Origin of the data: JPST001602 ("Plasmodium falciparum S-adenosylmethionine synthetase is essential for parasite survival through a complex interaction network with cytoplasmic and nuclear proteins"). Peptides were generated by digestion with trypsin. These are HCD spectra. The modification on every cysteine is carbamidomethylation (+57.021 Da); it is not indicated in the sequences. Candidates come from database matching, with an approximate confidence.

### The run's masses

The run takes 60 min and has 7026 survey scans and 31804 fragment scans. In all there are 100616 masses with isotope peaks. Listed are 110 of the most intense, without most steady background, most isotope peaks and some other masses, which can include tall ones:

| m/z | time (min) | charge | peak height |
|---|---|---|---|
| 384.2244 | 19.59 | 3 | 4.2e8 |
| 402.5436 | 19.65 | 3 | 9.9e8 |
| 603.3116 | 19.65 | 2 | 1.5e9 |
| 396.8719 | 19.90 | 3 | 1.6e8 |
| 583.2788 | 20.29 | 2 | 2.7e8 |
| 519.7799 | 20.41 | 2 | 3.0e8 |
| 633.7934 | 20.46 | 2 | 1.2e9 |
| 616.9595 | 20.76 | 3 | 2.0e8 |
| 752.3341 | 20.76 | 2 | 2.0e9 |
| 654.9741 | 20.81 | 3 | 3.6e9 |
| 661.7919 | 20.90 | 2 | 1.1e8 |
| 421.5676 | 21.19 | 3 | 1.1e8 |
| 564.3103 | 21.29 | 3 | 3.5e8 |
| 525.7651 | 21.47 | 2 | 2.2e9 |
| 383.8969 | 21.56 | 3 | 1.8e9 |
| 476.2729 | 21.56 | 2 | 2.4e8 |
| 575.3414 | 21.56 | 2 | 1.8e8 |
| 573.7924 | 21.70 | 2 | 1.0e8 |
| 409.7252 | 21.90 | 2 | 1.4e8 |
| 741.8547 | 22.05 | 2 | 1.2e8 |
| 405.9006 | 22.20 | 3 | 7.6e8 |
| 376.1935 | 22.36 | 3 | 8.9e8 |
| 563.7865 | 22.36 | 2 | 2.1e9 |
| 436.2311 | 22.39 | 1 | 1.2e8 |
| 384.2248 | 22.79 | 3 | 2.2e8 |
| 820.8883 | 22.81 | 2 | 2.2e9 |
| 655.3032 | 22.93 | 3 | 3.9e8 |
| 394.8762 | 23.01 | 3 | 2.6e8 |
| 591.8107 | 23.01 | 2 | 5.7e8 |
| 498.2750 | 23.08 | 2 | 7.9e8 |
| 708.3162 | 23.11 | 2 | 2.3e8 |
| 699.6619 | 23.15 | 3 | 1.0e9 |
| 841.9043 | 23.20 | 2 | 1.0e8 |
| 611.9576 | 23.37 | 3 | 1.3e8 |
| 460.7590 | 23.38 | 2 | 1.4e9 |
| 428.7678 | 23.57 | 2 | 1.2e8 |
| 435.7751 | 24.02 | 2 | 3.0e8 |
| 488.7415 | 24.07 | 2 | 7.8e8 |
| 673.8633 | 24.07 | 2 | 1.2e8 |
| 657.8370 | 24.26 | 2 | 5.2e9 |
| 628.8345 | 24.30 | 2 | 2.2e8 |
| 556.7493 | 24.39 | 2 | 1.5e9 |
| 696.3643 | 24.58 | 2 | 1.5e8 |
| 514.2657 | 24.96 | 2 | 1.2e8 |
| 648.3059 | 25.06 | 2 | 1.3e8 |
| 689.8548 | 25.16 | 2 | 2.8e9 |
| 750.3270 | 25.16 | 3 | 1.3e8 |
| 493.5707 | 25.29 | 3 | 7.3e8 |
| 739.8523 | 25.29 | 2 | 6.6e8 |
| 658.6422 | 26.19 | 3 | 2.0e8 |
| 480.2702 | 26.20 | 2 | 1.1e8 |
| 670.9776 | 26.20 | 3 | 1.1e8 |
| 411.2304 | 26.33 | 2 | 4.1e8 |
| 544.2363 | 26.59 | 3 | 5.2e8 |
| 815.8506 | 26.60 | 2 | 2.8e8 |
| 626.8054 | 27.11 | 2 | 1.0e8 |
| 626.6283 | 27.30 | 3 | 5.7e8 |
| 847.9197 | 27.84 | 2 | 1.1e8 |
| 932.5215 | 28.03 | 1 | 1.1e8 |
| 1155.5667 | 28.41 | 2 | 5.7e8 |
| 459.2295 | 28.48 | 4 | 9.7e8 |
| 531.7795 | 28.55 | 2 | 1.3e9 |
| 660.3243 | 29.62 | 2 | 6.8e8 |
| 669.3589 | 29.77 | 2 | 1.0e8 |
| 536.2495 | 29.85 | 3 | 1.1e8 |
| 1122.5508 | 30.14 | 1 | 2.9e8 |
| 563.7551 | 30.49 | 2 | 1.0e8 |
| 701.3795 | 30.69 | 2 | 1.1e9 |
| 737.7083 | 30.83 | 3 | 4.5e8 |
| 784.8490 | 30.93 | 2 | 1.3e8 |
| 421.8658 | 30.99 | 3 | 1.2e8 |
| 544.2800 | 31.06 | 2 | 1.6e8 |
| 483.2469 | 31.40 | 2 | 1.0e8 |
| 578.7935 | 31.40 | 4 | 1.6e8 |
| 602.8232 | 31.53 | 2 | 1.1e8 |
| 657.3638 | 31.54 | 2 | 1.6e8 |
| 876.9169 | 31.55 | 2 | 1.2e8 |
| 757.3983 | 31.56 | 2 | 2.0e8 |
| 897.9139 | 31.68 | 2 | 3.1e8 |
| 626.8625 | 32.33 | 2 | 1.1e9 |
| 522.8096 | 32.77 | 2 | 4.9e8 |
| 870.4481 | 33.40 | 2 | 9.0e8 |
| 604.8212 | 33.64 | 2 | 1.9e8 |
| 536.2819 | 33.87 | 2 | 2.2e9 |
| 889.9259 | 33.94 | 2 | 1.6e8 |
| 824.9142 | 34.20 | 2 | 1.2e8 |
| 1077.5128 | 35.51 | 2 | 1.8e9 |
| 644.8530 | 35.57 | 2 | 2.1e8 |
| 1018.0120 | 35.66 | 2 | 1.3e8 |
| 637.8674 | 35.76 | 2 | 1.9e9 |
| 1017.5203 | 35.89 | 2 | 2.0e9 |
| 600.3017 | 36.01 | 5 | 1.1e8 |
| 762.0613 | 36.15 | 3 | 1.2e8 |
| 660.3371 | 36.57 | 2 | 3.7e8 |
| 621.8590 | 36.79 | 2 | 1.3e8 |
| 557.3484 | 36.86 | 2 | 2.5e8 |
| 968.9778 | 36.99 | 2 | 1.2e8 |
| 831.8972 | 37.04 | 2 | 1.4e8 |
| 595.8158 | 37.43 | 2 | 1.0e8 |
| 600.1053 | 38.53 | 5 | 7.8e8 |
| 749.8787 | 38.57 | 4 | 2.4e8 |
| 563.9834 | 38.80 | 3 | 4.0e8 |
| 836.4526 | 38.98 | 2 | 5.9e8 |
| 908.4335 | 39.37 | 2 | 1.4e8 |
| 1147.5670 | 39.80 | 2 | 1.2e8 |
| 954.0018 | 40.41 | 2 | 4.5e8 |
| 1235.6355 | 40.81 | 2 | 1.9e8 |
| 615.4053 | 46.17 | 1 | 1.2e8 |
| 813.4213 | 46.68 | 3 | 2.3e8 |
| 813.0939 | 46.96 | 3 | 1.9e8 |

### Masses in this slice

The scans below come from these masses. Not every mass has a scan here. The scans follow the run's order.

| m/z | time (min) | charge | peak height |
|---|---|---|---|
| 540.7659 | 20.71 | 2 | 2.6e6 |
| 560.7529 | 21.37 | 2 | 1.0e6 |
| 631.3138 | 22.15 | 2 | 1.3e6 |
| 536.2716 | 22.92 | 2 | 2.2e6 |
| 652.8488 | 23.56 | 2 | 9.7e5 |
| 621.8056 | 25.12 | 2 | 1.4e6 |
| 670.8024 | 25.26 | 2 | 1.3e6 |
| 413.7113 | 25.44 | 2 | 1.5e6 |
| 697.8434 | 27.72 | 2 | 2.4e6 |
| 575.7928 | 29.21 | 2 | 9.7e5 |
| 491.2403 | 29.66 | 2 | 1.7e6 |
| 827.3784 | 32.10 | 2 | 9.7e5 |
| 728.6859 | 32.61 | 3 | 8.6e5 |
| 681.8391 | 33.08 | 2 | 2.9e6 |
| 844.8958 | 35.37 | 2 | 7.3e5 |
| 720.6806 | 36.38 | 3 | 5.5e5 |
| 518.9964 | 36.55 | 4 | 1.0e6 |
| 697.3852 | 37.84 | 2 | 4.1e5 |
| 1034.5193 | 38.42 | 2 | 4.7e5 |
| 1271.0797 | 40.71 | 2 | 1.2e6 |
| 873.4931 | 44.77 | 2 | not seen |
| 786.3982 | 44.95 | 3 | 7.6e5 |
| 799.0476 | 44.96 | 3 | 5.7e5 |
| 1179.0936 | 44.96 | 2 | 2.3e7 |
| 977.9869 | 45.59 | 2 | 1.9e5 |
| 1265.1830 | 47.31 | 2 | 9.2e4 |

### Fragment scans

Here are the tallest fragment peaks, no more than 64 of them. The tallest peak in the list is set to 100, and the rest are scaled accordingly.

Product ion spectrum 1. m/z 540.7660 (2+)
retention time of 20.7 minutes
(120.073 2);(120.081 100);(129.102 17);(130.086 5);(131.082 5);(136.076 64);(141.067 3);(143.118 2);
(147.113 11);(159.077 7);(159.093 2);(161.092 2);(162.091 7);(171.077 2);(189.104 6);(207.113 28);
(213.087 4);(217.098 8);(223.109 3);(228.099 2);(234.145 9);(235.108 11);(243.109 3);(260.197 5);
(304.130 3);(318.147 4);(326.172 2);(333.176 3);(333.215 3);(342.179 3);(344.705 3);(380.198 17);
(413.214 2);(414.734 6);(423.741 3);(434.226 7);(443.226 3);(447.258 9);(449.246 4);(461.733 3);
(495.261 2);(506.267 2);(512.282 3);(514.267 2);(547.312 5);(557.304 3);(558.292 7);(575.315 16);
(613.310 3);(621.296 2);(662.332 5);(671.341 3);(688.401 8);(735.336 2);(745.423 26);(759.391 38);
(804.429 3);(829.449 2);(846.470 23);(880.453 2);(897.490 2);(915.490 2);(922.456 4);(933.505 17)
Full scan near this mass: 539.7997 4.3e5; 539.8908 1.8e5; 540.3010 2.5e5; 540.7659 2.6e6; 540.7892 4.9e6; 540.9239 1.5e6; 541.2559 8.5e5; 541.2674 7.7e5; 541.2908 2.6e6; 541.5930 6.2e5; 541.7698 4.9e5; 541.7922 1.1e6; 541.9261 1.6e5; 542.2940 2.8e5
Annotated peaks: y_1 147.113, y_3 333.176, y_4 434.226, y_5 547.312, y_6 662.332, y_7 759.391, y_7 2+ 380.198, y_8 922.456, y_8 2+ 461.733, b_2 159.077, y_1-H2O 129.102, y_1-NH3 130.086, b_2-H2O 141.067, b_3-H2O 304.130, a_2 131.082, int(PDI) 326.172, imm(Y) 136.076
Proposed peptide: ASYPDITGEK (high, 99%)
Apparently also in the isolation window: FSTGIQNVSK/2 at m/z 540.79, with y_2 234.145, b_2 235.108, y_3 333.215, y_4 447.258, y_5 575.315, y_6 688.401, y_7 745.423, y_8 846.470, y_9 933.505

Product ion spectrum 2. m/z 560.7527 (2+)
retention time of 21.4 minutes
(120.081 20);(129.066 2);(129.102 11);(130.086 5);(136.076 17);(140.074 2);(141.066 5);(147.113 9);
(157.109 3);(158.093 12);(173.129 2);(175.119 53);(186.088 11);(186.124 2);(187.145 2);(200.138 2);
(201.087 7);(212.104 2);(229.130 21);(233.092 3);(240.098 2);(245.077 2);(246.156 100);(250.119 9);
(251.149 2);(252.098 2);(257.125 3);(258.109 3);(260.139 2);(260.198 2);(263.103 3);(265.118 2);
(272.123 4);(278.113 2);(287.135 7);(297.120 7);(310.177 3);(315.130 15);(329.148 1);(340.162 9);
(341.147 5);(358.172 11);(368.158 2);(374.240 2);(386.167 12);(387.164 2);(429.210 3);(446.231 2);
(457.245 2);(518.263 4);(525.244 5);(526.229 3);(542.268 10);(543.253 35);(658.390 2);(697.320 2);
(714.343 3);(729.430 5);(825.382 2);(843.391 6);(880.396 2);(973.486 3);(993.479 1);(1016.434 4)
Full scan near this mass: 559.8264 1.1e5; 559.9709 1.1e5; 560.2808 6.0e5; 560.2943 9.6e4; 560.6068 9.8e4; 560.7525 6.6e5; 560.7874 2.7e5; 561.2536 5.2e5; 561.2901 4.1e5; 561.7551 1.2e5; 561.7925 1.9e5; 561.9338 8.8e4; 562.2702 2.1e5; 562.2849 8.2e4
Annotated peaks: y_1 147.113, y_2 310.177, y_3 457.245, y_5 714.343, y_6 843.391, b_2 278.113, y_1-H2O 129.102, y_1-NH3 130.086, y_5-NH3 697.320, y_6-H2O 825.382, a_2 250.119, imm(F) 120.081, imm(Y) 136.076
Proposed peptide: NYEQEFYK (high, 99%)

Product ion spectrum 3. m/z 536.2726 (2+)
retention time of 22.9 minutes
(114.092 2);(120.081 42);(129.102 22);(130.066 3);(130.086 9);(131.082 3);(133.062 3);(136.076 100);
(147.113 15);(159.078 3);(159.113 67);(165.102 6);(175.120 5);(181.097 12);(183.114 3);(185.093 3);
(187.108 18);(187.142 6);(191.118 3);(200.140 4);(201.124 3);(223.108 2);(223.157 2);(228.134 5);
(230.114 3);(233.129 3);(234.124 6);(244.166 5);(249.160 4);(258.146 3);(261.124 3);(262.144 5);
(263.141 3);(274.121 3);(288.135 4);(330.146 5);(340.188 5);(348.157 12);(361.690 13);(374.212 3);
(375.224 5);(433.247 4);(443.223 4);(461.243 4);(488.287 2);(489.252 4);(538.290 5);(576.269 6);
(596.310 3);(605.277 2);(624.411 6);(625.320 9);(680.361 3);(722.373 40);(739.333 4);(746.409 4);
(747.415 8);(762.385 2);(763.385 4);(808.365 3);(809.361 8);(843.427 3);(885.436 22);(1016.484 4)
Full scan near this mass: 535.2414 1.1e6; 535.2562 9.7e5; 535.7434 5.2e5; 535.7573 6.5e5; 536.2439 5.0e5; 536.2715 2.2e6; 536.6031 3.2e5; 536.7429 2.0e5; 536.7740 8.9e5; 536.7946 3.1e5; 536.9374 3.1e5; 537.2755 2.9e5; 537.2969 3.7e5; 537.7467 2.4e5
Annotated peaks: y_1 147.113, y_2 262.144, y_3 375.224, y_4 538.290, y_5 625.320, y_6 722.373, y_6 2+ 361.690, y_7 885.436, y_7 2+ 443.223, b_2 187.108, y_1-H2O 129.102, y_1-NH3 130.086, a_2 159.113, int(PS) 185.093, int(YP-CO) 233.129, int(YP) 261.124, int(VY) 263.141, int(YPS-H2O) 330.146, int(YPS) 348.157, int(PSYI) 461.243, int(PSYID) 576.269, imm(Y) 136.076
Proposed peptide: SVYPSYIDK (high, 99%)

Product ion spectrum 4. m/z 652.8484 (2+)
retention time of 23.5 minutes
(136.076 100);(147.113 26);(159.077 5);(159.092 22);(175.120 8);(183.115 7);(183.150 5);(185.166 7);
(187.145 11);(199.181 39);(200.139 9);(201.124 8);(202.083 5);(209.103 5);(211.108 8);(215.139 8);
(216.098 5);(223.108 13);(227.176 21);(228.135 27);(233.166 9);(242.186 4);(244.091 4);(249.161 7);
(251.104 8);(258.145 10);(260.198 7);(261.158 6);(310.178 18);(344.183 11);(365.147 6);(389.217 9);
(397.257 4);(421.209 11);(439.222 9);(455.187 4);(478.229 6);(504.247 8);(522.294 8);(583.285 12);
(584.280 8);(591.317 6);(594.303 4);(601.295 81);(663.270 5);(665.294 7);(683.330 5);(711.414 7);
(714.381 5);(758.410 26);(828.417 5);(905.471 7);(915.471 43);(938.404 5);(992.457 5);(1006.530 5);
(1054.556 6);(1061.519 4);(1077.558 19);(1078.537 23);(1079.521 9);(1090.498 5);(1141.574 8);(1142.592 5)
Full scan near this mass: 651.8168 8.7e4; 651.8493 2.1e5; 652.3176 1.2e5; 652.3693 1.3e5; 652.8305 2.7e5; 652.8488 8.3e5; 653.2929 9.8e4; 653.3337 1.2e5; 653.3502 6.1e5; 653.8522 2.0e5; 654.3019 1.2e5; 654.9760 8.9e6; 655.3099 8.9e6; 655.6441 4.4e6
Annotated peaks: y_1 147.113, y_3 389.217, y_4 504.247, y_5 601.295, y_6 714.381, y_7 828.417, y_9 1078.537, b_2 227.176, b_5 591.317, y_2-NH3 258.145, b_10-NH3 1141.574, a_2 199.181, int(NI-CO) 200.139, int(SN) 202.083, int(YS-CO) 223.108, int(NI) 228.135, int(YS) 251.104, int(YSN) 365.147, int(PN(deam)NQ) 455.187, int(LYSN) 478.229, imm(Y) 136.076
Proposed peptide: ILYSNIPN(deam)NQK (fairly high, 90%)

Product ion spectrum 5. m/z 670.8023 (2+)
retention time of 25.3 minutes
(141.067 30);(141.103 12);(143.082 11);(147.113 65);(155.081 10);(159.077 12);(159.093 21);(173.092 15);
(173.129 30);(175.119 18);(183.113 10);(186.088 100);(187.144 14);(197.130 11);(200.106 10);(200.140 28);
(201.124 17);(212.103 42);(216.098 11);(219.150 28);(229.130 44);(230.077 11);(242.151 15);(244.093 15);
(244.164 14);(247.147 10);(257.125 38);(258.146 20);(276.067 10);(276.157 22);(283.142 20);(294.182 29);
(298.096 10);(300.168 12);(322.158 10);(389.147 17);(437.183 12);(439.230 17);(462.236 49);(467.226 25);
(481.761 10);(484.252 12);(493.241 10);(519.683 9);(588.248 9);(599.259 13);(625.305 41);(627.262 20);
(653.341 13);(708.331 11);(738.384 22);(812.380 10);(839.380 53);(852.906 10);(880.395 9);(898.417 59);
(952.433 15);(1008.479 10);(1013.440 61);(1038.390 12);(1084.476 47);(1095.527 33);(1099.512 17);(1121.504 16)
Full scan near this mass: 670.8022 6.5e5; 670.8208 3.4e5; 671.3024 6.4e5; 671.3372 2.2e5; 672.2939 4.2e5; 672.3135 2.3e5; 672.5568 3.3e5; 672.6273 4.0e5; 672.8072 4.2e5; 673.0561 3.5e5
Annotated peaks: y_1 147.113, y_2 276.157, y_3 462.236, y_4 625.305, y_5 738.384, y_6 898.417, y_7 1013.440, y_8 1084.476, b_3 186.088, b_4 257.125, y_2-H2O 258.146, a_4 229.130, int(DCL) 389.147, int(CLY) 437.183, imm(W) 159.093
Proposed peptide: AGGAADCLYWEK (high, 99%)

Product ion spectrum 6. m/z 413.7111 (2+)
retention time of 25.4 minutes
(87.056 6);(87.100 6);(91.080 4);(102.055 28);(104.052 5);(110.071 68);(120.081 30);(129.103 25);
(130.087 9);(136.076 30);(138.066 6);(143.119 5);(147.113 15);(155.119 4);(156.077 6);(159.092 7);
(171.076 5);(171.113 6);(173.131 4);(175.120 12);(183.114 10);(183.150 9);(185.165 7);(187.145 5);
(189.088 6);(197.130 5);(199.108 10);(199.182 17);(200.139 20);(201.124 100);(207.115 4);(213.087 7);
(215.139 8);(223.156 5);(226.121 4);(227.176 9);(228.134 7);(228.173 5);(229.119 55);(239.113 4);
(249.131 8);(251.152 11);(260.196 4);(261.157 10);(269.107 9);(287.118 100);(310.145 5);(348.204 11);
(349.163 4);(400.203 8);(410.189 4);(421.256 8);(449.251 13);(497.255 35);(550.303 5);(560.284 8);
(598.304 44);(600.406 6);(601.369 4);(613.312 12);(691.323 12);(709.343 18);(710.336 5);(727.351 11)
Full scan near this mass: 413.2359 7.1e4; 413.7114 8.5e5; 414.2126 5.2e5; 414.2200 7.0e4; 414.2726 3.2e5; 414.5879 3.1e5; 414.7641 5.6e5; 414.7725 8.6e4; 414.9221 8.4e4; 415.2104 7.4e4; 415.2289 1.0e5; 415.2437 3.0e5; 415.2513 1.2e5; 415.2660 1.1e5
Annotated peaks: y_2 287.118, y_3 400.203, y_4 497.255, y_4 2+ 249.131, y_5 598.304, y_6 727.351, b_2 229.119, y_2-H2O 269.107, y_6-H2O 709.343, a_2 201.124, int(TP-CO) 171.113, int(TP) 199.108, int(LH-CO) 223.156, int(LH) 251.152, int(PLH) 348.204, int(TPLH) 449.251, imm(E) 102.055, imm(M) 104.052, imm(H) 110.071
Proposed peptide: VETPLHM (high, 98%)

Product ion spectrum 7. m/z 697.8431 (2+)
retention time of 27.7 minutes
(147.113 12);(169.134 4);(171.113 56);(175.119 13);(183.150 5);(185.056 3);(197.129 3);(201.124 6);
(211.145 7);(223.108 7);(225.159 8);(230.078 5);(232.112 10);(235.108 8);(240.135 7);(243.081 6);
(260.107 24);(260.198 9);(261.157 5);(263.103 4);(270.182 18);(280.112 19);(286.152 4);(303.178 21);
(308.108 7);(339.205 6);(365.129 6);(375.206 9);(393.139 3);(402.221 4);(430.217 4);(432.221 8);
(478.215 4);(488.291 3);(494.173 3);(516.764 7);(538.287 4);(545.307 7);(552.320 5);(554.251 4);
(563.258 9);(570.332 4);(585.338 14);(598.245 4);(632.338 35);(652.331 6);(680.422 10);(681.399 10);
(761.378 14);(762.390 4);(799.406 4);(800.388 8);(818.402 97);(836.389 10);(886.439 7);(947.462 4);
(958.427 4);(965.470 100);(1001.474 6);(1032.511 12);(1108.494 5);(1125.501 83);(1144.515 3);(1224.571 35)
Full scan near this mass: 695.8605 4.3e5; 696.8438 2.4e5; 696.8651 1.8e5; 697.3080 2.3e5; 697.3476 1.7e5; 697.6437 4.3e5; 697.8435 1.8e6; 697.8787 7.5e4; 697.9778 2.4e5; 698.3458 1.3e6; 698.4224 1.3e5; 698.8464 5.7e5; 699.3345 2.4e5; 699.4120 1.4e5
Annotated peaks: y_1 175.119, y_2 303.178, y_3 432.221, y_4 545.307, y_5 632.338, y_6 761.378, y_7 818.402, y_8 965.470, y_9 1125.501, y_9 2+ 563.258, y_10 1224.571, b_2 171.113, b_3 270.182, b_4 430.217, y_2-NH3 286.152, y_7-H2O 800.388, y_8-H2O 947.462, y_9-H2O 2+ 554.251, a_4 402.221, int(SL) 201.124, int(VC-CO) 232.112, int(VC) 260.107, int(CF-CO) 280.112, int(CF) 308.108, int(CFG) 365.129, int(CFGE) 494.173
Proposed peptide: AVVCFGESLEQR (high, 99%)

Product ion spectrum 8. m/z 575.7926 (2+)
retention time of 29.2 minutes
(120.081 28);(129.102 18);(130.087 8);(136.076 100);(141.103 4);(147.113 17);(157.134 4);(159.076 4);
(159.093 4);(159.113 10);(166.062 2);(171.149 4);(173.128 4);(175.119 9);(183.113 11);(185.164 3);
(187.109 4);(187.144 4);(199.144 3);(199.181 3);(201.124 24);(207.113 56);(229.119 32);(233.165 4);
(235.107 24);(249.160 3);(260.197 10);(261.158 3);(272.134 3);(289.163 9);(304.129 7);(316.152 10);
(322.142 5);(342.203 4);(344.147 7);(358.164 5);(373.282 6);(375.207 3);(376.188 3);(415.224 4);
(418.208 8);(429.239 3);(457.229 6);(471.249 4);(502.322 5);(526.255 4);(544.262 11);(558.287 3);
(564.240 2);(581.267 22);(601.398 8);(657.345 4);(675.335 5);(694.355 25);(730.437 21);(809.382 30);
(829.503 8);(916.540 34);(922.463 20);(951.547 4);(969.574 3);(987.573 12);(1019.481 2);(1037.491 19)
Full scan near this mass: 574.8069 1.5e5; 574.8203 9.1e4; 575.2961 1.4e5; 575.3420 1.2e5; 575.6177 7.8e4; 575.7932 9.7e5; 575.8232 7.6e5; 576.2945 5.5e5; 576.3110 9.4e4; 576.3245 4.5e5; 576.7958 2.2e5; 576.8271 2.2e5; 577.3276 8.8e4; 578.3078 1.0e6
Annotated peaks: y_1 175.119, y_2 289.163, y_3 418.208, y_4 581.267, y_5 694.355, y_6 809.382, y_7 922.463, y_8 1037.491, b_2 229.119, b_3 342.203, b_4 457.229, y_2-NH3 272.134, y_4-NH3 564.240, y_8-H2O 1019.481, a_2 201.124, a_4 429.239, int(DLD) 344.147, imm(Y) 136.076
Proposed peptide: LDLDLYENR (high, 99%)
Apparently also in the isolation window: YASVEVEIIK/2 at m/z 575.82, with y_1 147.113, b_2 235.107, y_2 260.197, b_3 322.142, y_3 373.282, y_4 502.322, y_6 730.437, y_7 829.503, y_8 916.540, y_9 987.573

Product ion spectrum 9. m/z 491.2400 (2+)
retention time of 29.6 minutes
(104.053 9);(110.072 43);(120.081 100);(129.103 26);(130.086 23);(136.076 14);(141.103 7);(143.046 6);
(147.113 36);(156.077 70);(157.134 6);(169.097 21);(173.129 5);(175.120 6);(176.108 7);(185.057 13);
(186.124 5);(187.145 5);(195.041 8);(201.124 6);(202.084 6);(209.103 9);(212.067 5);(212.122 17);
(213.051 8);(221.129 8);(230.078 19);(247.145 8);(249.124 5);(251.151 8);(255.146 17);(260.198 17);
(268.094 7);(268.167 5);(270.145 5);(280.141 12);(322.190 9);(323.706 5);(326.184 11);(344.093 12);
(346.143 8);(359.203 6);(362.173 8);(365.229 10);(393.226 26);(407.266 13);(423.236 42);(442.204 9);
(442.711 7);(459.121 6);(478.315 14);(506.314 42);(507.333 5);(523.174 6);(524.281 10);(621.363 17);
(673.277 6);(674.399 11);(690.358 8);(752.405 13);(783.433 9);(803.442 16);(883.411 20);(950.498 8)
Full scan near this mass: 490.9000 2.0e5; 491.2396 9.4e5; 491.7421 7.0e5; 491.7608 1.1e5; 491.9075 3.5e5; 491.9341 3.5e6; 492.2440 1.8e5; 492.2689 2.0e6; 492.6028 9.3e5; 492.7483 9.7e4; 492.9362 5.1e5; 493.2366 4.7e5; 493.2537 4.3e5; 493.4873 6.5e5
Annotated peaks: y_1 147.113, y_2 260.198, y_3 407.266, y_5 621.363, y_6 752.405, b_2 230.078, y_1-H2O 129.103, y_1-NH3 130.086, b_2-H2O 212.067, b_2-NH3 213.051, b_3-NH3 344.093, b_4-NH3 459.121, a_2 202.084, int(MDV) 346.143, int(DVF) 362.173, imm(M) 104.053, imm(F) 120.081
Proposed peptide: DNMDVFLK (high, 98%)

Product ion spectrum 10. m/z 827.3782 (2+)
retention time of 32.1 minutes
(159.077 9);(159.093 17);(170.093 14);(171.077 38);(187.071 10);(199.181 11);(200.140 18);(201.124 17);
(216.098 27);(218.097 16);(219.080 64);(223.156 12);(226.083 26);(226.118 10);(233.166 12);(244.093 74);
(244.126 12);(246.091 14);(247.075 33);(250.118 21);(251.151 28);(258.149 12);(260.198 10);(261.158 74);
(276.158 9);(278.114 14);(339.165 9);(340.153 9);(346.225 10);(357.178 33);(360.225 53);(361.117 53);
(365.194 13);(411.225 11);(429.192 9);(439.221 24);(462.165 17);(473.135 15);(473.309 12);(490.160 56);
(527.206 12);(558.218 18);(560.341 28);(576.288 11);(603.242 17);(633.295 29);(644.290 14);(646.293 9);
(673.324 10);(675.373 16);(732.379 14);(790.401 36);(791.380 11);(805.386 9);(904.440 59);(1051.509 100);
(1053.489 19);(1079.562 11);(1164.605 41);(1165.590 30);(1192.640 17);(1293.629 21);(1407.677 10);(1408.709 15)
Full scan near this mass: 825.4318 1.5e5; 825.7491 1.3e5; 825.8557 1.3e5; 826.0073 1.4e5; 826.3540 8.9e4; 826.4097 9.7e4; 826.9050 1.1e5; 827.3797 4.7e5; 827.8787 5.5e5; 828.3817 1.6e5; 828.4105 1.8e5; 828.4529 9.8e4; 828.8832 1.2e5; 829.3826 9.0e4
Annotated peaks: y_2 261.158, y_3 360.225, y_4 473.309, y_5 560.341, y_6 675.373, y_7 790.401, y_8 904.440, y_9 1051.509, y_10 1164.605, y_11 1293.629, y_12 1407.677, b_2 247.075, b_3 361.117, b_4 490.160, b_5 603.242, y_2-NH3 244.126, b_4-NH3 473.135, a_2 219.080, a_4 462.165, int(SI) 201.124, int(NE-CO) 216.098, int(MN-CO) 218.097, int(NE-H2O) 226.083, int(NE) 244.093, int(MN) 246.091, int(NEL-H2O) 339.165, int(NEL) 357.178
Proposed peptide: DMNELFNDDSIVNK (high, 99%)

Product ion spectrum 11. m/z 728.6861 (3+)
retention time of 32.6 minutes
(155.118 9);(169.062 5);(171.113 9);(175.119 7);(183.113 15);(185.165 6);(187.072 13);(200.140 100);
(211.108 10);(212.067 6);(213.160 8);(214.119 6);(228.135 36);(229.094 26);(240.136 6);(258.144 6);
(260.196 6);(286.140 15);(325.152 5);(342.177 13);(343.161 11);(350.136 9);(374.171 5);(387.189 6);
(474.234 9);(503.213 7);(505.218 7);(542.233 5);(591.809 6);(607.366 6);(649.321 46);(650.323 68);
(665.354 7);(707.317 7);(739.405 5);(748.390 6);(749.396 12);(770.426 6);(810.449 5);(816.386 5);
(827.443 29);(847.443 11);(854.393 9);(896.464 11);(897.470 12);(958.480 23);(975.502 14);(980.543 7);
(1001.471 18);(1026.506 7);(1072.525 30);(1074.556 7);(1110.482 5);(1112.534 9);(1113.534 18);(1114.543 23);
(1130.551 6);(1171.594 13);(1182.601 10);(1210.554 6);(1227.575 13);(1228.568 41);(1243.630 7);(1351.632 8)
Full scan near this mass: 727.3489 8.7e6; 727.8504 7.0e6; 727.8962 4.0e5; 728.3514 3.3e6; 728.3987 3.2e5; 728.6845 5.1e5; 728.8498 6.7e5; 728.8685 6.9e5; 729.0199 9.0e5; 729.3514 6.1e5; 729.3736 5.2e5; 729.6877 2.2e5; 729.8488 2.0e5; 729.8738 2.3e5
Annotated peaks: y_2 260.196, y_7 847.443, y_8 975.502, y_9 1074.556, b_9 1110.482, y_8-NH3 958.480, a_2 171.113
Proposed peptide: TPNDDKYEFVQDTEELIK (low, 60%)
Apparently also in the isolation window: EGVVNMGYYGVLR/2 at m/z 728.87, with y_1 175.119, b_2 187.072, b_3 286.140, y_6 770.426, y_7 827.443, y_9 1072.525, y_10 1171.594

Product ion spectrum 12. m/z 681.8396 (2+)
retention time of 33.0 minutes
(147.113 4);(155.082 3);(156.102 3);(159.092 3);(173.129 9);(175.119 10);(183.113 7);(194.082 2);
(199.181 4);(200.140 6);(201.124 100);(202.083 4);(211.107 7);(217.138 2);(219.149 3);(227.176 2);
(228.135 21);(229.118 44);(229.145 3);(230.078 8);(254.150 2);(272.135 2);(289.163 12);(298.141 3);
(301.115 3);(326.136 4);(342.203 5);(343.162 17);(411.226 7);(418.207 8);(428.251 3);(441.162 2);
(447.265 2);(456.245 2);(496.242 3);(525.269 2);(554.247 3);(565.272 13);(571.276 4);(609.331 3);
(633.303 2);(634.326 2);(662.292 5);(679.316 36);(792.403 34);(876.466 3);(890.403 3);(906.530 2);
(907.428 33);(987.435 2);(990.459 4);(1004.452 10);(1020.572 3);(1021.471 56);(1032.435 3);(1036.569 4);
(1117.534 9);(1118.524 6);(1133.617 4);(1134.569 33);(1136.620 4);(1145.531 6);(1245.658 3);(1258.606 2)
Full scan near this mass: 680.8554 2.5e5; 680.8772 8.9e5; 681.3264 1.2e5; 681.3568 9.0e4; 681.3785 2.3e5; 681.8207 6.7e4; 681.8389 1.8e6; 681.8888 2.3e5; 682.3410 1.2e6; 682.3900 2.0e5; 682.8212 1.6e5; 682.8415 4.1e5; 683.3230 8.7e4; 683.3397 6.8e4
Annotated peaks: y_1 175.119, y_2 289.163, y_3 418.207, y_4 565.272, y_5 679.316, y_6 792.403, y_7 907.428, y_8 1021.471, y_9 1134.569, b_2 229.118, b_3 342.203, b_4 456.245, b_5 571.276, y_2-NH3 272.135, y_5-NH3 662.292, y_7-NH3 890.403, y_8-NH3 1004.452, y_9-NH3 1117.534, b_2-H2O 211.107, b_5-NH3 554.247, a_2 201.124, a_4 428.251, int(IL-CO) 199.181, int(LN-CO) 200.140, int(ND-CO) 202.083, int(IL) 227.176, int(LN) 228.135, int(ND) 230.078, int(LND) 343.162
Proposed peptide: DILNDINFENR (high, 99%)

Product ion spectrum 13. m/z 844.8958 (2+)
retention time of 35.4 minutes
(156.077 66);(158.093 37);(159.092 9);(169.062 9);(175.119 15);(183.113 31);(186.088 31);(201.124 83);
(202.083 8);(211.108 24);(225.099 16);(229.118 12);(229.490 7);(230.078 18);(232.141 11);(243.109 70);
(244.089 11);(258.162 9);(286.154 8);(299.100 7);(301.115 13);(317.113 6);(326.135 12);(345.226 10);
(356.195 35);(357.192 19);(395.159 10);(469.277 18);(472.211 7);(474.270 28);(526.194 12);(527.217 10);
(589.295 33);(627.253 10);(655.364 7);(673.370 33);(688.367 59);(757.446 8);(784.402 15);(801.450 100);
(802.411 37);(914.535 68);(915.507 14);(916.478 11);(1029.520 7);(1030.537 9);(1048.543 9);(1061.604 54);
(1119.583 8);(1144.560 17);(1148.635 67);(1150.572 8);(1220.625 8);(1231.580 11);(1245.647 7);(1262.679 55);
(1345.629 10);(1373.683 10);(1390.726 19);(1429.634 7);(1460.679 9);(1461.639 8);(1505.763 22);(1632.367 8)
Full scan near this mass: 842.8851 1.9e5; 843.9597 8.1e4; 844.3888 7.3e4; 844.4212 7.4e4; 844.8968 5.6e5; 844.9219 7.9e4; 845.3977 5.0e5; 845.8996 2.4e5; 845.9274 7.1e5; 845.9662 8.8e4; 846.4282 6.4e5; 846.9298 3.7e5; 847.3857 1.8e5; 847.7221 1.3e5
Annotated peaks: y_1 156.077, y_2 243.109, y_3 356.195, y_4 469.277, y_6 673.370, y_7 802.411, y_8 915.507, y_9 1029.520, y_10 1144.560, y_11 1231.580, y_12 1345.629, y_13 1460.679, b_2 229.118, y_2-H2O 225.099, y_6-H2O 655.364, y_7-H2O 784.402, b_2-H2O 211.108, b_3-H2O 326.135, b_5-H2O 527.217, b_13-NH3 1429.634, a_2 201.124
Proposed peptide: EVDNSDNLEGFILSH (high, 99%)

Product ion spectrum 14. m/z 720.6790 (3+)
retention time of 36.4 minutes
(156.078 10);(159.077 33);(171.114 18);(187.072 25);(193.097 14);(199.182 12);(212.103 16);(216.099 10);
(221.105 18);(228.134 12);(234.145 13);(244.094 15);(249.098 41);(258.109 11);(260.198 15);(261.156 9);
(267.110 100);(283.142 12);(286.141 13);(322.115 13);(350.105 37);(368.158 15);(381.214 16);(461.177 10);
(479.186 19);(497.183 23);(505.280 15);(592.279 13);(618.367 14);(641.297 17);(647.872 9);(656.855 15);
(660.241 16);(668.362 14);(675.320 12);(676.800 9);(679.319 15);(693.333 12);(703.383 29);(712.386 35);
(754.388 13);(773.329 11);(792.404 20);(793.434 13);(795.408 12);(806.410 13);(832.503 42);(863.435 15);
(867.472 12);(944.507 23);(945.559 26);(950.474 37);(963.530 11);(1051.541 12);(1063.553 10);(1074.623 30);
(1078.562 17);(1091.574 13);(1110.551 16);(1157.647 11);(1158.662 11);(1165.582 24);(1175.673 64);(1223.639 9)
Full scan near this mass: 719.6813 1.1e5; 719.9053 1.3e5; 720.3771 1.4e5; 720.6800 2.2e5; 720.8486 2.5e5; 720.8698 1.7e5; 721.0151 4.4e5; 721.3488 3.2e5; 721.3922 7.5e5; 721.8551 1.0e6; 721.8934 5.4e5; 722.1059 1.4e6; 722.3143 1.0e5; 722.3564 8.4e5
Annotated peaks: y_2 261.156, y_5 641.297, y_6 754.388, y_7 867.472, y_9 1110.551, y_10 1223.639, b_2 187.072, b_3 244.094, y_16-NH3 2+ 950.474, a_2 159.077, a_3 216.099
Proposed peptide: N(deam)AGYNTTDVLNELINEHNK (fairly high, 85%)

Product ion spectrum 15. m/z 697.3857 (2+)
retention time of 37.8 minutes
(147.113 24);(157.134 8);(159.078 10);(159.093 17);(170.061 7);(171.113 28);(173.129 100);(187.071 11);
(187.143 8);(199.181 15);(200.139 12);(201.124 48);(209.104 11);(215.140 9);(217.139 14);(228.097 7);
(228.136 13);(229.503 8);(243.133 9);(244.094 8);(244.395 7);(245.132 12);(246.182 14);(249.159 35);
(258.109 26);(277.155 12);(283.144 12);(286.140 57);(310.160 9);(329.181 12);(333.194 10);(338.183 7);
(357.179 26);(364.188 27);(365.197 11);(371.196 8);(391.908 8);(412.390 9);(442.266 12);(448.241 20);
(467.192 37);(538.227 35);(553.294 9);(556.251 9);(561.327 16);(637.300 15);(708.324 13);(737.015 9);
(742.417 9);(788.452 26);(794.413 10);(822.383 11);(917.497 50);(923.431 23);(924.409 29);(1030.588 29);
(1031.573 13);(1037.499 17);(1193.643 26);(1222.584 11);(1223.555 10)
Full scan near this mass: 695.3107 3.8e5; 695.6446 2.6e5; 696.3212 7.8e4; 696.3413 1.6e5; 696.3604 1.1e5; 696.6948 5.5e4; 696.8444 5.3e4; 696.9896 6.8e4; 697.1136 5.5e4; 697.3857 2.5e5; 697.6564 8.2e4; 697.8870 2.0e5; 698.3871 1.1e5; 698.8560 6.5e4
Annotated peaks: y_1 147.113, y_2 246.182, y_4 448.241, y_5 561.327, y_7 788.452, y_8 917.497, y_9 1030.588, y_10 1193.643, b_2 201.124, b_3 364.188, a_2 173.129, int(IEN) 357.179
Proposed peptide: SIYIENLISDVK (high, 99%)

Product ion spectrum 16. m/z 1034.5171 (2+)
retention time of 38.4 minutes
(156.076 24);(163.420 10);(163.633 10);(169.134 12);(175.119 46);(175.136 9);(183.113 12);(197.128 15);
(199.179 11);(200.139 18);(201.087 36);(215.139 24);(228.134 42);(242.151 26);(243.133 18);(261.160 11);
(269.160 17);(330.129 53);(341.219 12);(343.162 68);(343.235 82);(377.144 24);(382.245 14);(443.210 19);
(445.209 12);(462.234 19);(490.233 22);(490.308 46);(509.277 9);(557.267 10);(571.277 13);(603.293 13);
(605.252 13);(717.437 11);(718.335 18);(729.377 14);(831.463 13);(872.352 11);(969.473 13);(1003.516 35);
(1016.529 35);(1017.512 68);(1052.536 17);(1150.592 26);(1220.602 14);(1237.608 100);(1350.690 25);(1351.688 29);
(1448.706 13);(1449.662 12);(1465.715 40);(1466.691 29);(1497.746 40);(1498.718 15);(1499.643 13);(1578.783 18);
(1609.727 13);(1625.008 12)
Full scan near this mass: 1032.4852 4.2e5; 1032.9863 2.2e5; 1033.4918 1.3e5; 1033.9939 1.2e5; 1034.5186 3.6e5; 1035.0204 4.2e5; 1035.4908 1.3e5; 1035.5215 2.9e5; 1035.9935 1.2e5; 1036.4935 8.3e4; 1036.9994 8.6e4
Annotated peaks: y_3 343.235, y_4 490.308, y_6 717.437, y_7 831.463, y_9 1003.516, y_10 1150.592, y_11 1237.608, y_12 1351.688, y_13 1465.715, y_14 1578.783, b_2 228.134, b_3 343.162, b_4 490.233, y_11-NH3 1220.602, y_13-NH3 1448.706, y_17-NH3 2+ 969.473, a_2 200.139, a_4 462.234, int(PV-CO) 169.134, int(PV) 197.128, int(FI) 261.160, int(NDF) 377.144
Proposed peptide: LNDFINNSFGDNNIFPVK (high, 99%)

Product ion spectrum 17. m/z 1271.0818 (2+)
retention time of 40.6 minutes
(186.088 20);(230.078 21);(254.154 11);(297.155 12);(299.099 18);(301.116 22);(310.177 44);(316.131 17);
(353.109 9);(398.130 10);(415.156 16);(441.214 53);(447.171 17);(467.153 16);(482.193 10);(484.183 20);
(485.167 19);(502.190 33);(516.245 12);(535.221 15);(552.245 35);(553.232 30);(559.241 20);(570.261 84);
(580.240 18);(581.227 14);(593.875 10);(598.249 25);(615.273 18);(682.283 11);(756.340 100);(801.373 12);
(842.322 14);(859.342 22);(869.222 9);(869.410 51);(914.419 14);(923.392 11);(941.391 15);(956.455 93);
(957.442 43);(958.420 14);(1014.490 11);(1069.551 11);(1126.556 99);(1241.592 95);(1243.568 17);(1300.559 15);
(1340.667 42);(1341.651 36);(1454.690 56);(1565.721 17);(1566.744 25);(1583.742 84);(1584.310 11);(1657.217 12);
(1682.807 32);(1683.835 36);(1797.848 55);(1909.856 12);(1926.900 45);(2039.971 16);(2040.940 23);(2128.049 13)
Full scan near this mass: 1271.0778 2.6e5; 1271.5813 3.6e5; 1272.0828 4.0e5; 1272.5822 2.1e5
Annotated peaks: y_2 310.177, y_3 441.214, y_4 570.261, y_5 756.340, y_6 869.410, y_7 956.455, y_8 1069.551, y_9 1126.556, y_10 1241.592, y_11 1340.667, y_12 1454.690, y_13 1583.742, y_14 1682.807, y_15 1797.848, y_16 1926.900, y_17 2039.971, b_2 186.088, b_3 301.116, b_4 415.156, b_5 502.190, b_6 615.273, b_8 859.342, b_9 958.420, b_12 1300.559, y_4-H2O 552.245, y_4-NH3 553.232, y_13-H2O 1565.721, y_13-NH3 1566.744, y_16-NH3 1909.856, b_4-NH3 398.130, b_5-H2O 484.183, b_5-NH3 485.167, b_6-NH3 598.249, b_8-NH3 842.322, b_9-NH3 941.391, int(ND) 230.078, int(WE) 316.131, int(WEM) 447.171, int(SLWE) 516.245
Proposed peptide: ANDNSLEDVENVDGLSLWEMYK (high, 99%)

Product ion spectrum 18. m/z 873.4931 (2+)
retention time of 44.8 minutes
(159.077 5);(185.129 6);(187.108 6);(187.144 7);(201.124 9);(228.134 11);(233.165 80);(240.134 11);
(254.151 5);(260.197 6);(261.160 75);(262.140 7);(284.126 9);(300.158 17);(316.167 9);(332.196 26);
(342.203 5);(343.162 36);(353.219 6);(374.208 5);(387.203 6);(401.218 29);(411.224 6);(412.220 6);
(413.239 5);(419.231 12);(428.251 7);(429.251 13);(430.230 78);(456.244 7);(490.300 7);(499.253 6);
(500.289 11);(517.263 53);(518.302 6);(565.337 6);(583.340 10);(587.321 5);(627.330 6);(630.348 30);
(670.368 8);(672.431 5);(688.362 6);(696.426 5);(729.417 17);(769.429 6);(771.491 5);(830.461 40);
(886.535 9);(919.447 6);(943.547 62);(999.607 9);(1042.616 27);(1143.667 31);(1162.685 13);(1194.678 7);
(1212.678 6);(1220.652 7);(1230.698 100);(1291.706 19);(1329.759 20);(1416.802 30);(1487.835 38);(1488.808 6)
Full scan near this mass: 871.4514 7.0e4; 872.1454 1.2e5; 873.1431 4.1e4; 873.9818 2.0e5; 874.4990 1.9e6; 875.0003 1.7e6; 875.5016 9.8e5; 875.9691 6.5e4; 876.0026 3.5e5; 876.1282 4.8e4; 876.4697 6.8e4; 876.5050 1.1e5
Annotated peaks: y_2 260.197, y_8 943.547, y_10 1220.652, b_2 185.129, b_3 300.158, b_4 413.239
Proposed peptide: LADLLYNNN(deam)LIDLIK (very low, 15%) / LADLLYNN(deam)NLIDLIK (very low, 10%)
Positional isomers that this scan does not fully resolve.

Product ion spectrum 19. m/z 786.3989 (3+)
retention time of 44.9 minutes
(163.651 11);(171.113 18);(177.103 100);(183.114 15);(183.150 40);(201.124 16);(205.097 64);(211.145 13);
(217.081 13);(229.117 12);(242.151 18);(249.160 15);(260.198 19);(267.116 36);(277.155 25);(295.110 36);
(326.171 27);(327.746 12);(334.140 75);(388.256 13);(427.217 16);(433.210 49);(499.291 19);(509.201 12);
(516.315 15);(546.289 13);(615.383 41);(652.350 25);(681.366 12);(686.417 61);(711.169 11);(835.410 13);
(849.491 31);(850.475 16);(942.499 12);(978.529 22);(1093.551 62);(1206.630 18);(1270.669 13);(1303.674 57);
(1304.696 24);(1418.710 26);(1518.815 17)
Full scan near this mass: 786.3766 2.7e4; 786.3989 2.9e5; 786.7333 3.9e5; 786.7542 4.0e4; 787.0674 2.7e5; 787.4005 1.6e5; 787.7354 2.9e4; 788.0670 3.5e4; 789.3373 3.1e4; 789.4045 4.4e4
Annotated peaks: y_2 260.198, y_3 388.256, y_4 516.315, y_5 615.383, y_6 686.417, y_7 849.491, y_8 978.529, y_9 1093.551, y_10 1206.630, y_11 1303.674, y_11 2+ 652.350, y_12 1418.710, b_2 205.097, b_3 334.140, b_4 433.210, b_5 546.289, y_4-NH3 499.291, a_2 177.103, int(AV) 171.113, int(PI-CO) 183.150, int(EV-CO) 201.124, int(PI) 211.145, int(EV) 229.117, int(QL) 242.151, int(IY-CO) 249.160, int(YM-CO) 267.116, int(IY) 277.155, int(YM) 295.110, int(DPI) 326.171
Proposed peptide: GFEVIYMVDPIDEYAVQQLK (high, 99%)

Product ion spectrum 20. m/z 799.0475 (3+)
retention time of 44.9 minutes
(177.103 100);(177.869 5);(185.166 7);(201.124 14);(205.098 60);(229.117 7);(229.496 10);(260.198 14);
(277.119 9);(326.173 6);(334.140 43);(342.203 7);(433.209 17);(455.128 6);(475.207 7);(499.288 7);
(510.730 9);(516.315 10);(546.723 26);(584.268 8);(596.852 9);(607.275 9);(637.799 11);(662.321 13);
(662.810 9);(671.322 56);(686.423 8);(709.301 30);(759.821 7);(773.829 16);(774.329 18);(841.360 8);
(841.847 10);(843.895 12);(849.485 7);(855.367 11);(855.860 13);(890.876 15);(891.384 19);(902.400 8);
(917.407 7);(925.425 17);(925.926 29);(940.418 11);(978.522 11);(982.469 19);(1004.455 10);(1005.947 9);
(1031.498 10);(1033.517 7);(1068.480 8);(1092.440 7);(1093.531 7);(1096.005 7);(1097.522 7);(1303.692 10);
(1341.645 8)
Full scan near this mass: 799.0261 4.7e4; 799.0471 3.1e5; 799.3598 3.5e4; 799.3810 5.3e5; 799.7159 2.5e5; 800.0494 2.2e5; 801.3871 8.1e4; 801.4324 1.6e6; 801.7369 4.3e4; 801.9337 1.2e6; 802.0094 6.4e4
Against scan 19, this peptide measures about 37.95 Da heavier. Recurring here: that scan's b_3, b_4, y_2, y_4, y_6, y_7, y_8 and y_11.
Annotated peaks: y_2 260.198, y_4 516.315, y_6 686.423, y_7 849.485, y_8 978.522, y_11 1303.692, y_14 2+ 843.895, y_15 2+ 925.425, y_17 2+ 1031.498, b_2 205.098, b_3 334.140, b_4 433.209, b_9 1092.440, y_4-NH3 499.288, a_2 177.103, int(EV-CO) 201.124, int(EV) 229.117, int(FE) 277.119, int(PID) 326.173, int(EVI) 342.203, y_15 2+ isotope 925.926
Proposed peptide: GFEVIYMVDPIDEYAVQQLK plus a calcium ion in place of two protons (+37.947 Da), site not determined (fairly high, 90%)

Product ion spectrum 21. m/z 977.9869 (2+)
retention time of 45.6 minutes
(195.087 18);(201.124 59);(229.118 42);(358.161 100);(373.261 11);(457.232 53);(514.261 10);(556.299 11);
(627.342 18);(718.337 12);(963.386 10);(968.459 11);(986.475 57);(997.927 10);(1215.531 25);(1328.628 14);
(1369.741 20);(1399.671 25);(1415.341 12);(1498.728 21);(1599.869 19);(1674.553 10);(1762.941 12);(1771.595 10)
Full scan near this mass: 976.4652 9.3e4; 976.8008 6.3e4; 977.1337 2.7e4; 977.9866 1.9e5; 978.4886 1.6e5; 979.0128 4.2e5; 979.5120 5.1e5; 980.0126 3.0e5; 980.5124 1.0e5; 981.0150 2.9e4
Annotated peaks: y_8 986.475, y_10 1215.531, y_11 1328.628, y_12 1399.671, y_13 1498.728, b_2 229.118, b_3 358.161, b_4 457.232, b_5 556.299, b_6 627.342, y_8-H2O 968.459, a_2 201.124
Proposed peptide: DIEVVAINDPFMDLNHL (fairly high, 90%)

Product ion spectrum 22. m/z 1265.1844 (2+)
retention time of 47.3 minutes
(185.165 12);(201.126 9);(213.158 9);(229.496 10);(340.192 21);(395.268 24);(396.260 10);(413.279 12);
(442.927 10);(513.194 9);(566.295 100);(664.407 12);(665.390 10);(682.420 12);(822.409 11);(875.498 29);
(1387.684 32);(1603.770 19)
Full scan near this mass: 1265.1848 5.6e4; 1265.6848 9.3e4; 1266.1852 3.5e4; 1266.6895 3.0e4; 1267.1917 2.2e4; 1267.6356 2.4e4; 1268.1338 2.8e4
Annotated peaks: y_3 340.192, y_5 566.295, y_8 875.498, y_13 1387.684, y_15 1603.770, b_2 213.158, b_4 413.279, b_4-H2O 395.268, b_7-H2O 682.420, a_2 185.165, int(PNADD) 513.194
Proposed peptide: VLLSISSLLTDPNADDPLVPEIAH (fairly high, 90%)

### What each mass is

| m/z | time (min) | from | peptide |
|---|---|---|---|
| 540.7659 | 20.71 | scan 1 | ASYPDITGEK |
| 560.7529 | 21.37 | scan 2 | NYEQEFYK |
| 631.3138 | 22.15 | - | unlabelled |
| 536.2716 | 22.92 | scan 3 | SVYPSYIDK |
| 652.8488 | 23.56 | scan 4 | ILYSNIPN(deam)NQK |
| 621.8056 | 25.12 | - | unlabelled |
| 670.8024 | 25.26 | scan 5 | AGGAADCLYWEK |
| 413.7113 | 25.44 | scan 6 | VETPLHM |
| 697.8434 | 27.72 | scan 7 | AVVCFGESLEQR |
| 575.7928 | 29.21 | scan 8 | LDLDLYENR |
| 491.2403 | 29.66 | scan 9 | DNMDVFLK |
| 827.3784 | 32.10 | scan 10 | DMNELFNDDSIVNK |
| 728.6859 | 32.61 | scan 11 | TPNDDKYEFVQDTEELIK (uncertain) |
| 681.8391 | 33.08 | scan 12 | DILNDINFENR |
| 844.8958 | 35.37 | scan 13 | EVDNSDNLEGFILSH |
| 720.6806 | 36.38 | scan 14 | N(deam)AGYNTTDVLNELINEHNK |
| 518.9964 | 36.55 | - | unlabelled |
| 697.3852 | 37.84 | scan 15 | SIYIENLISDVK |
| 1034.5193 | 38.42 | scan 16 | LNDFINNSFGDNNIFPVK |
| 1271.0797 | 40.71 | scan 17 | ANDNSLEDVENVDGLSLWEMYK |
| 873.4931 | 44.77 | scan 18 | LADLLYNNN(deam)LIDLIK (only a guess) |
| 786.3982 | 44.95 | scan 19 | GFEVIYMVDPIDEYAVQQLK |
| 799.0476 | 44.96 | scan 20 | GFEVIYMVDPIDEYAVQQLK + a calcium ion in place of two protons (+37.947 Da) (site open) |
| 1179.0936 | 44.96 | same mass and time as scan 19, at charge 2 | GFEVIYMVDPIDEYAVQQLK |
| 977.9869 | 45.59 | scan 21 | DIEVVAINDPFMDLNHL |
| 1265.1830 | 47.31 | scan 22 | VLLSISSLLTDPNADDPLVPEIAH |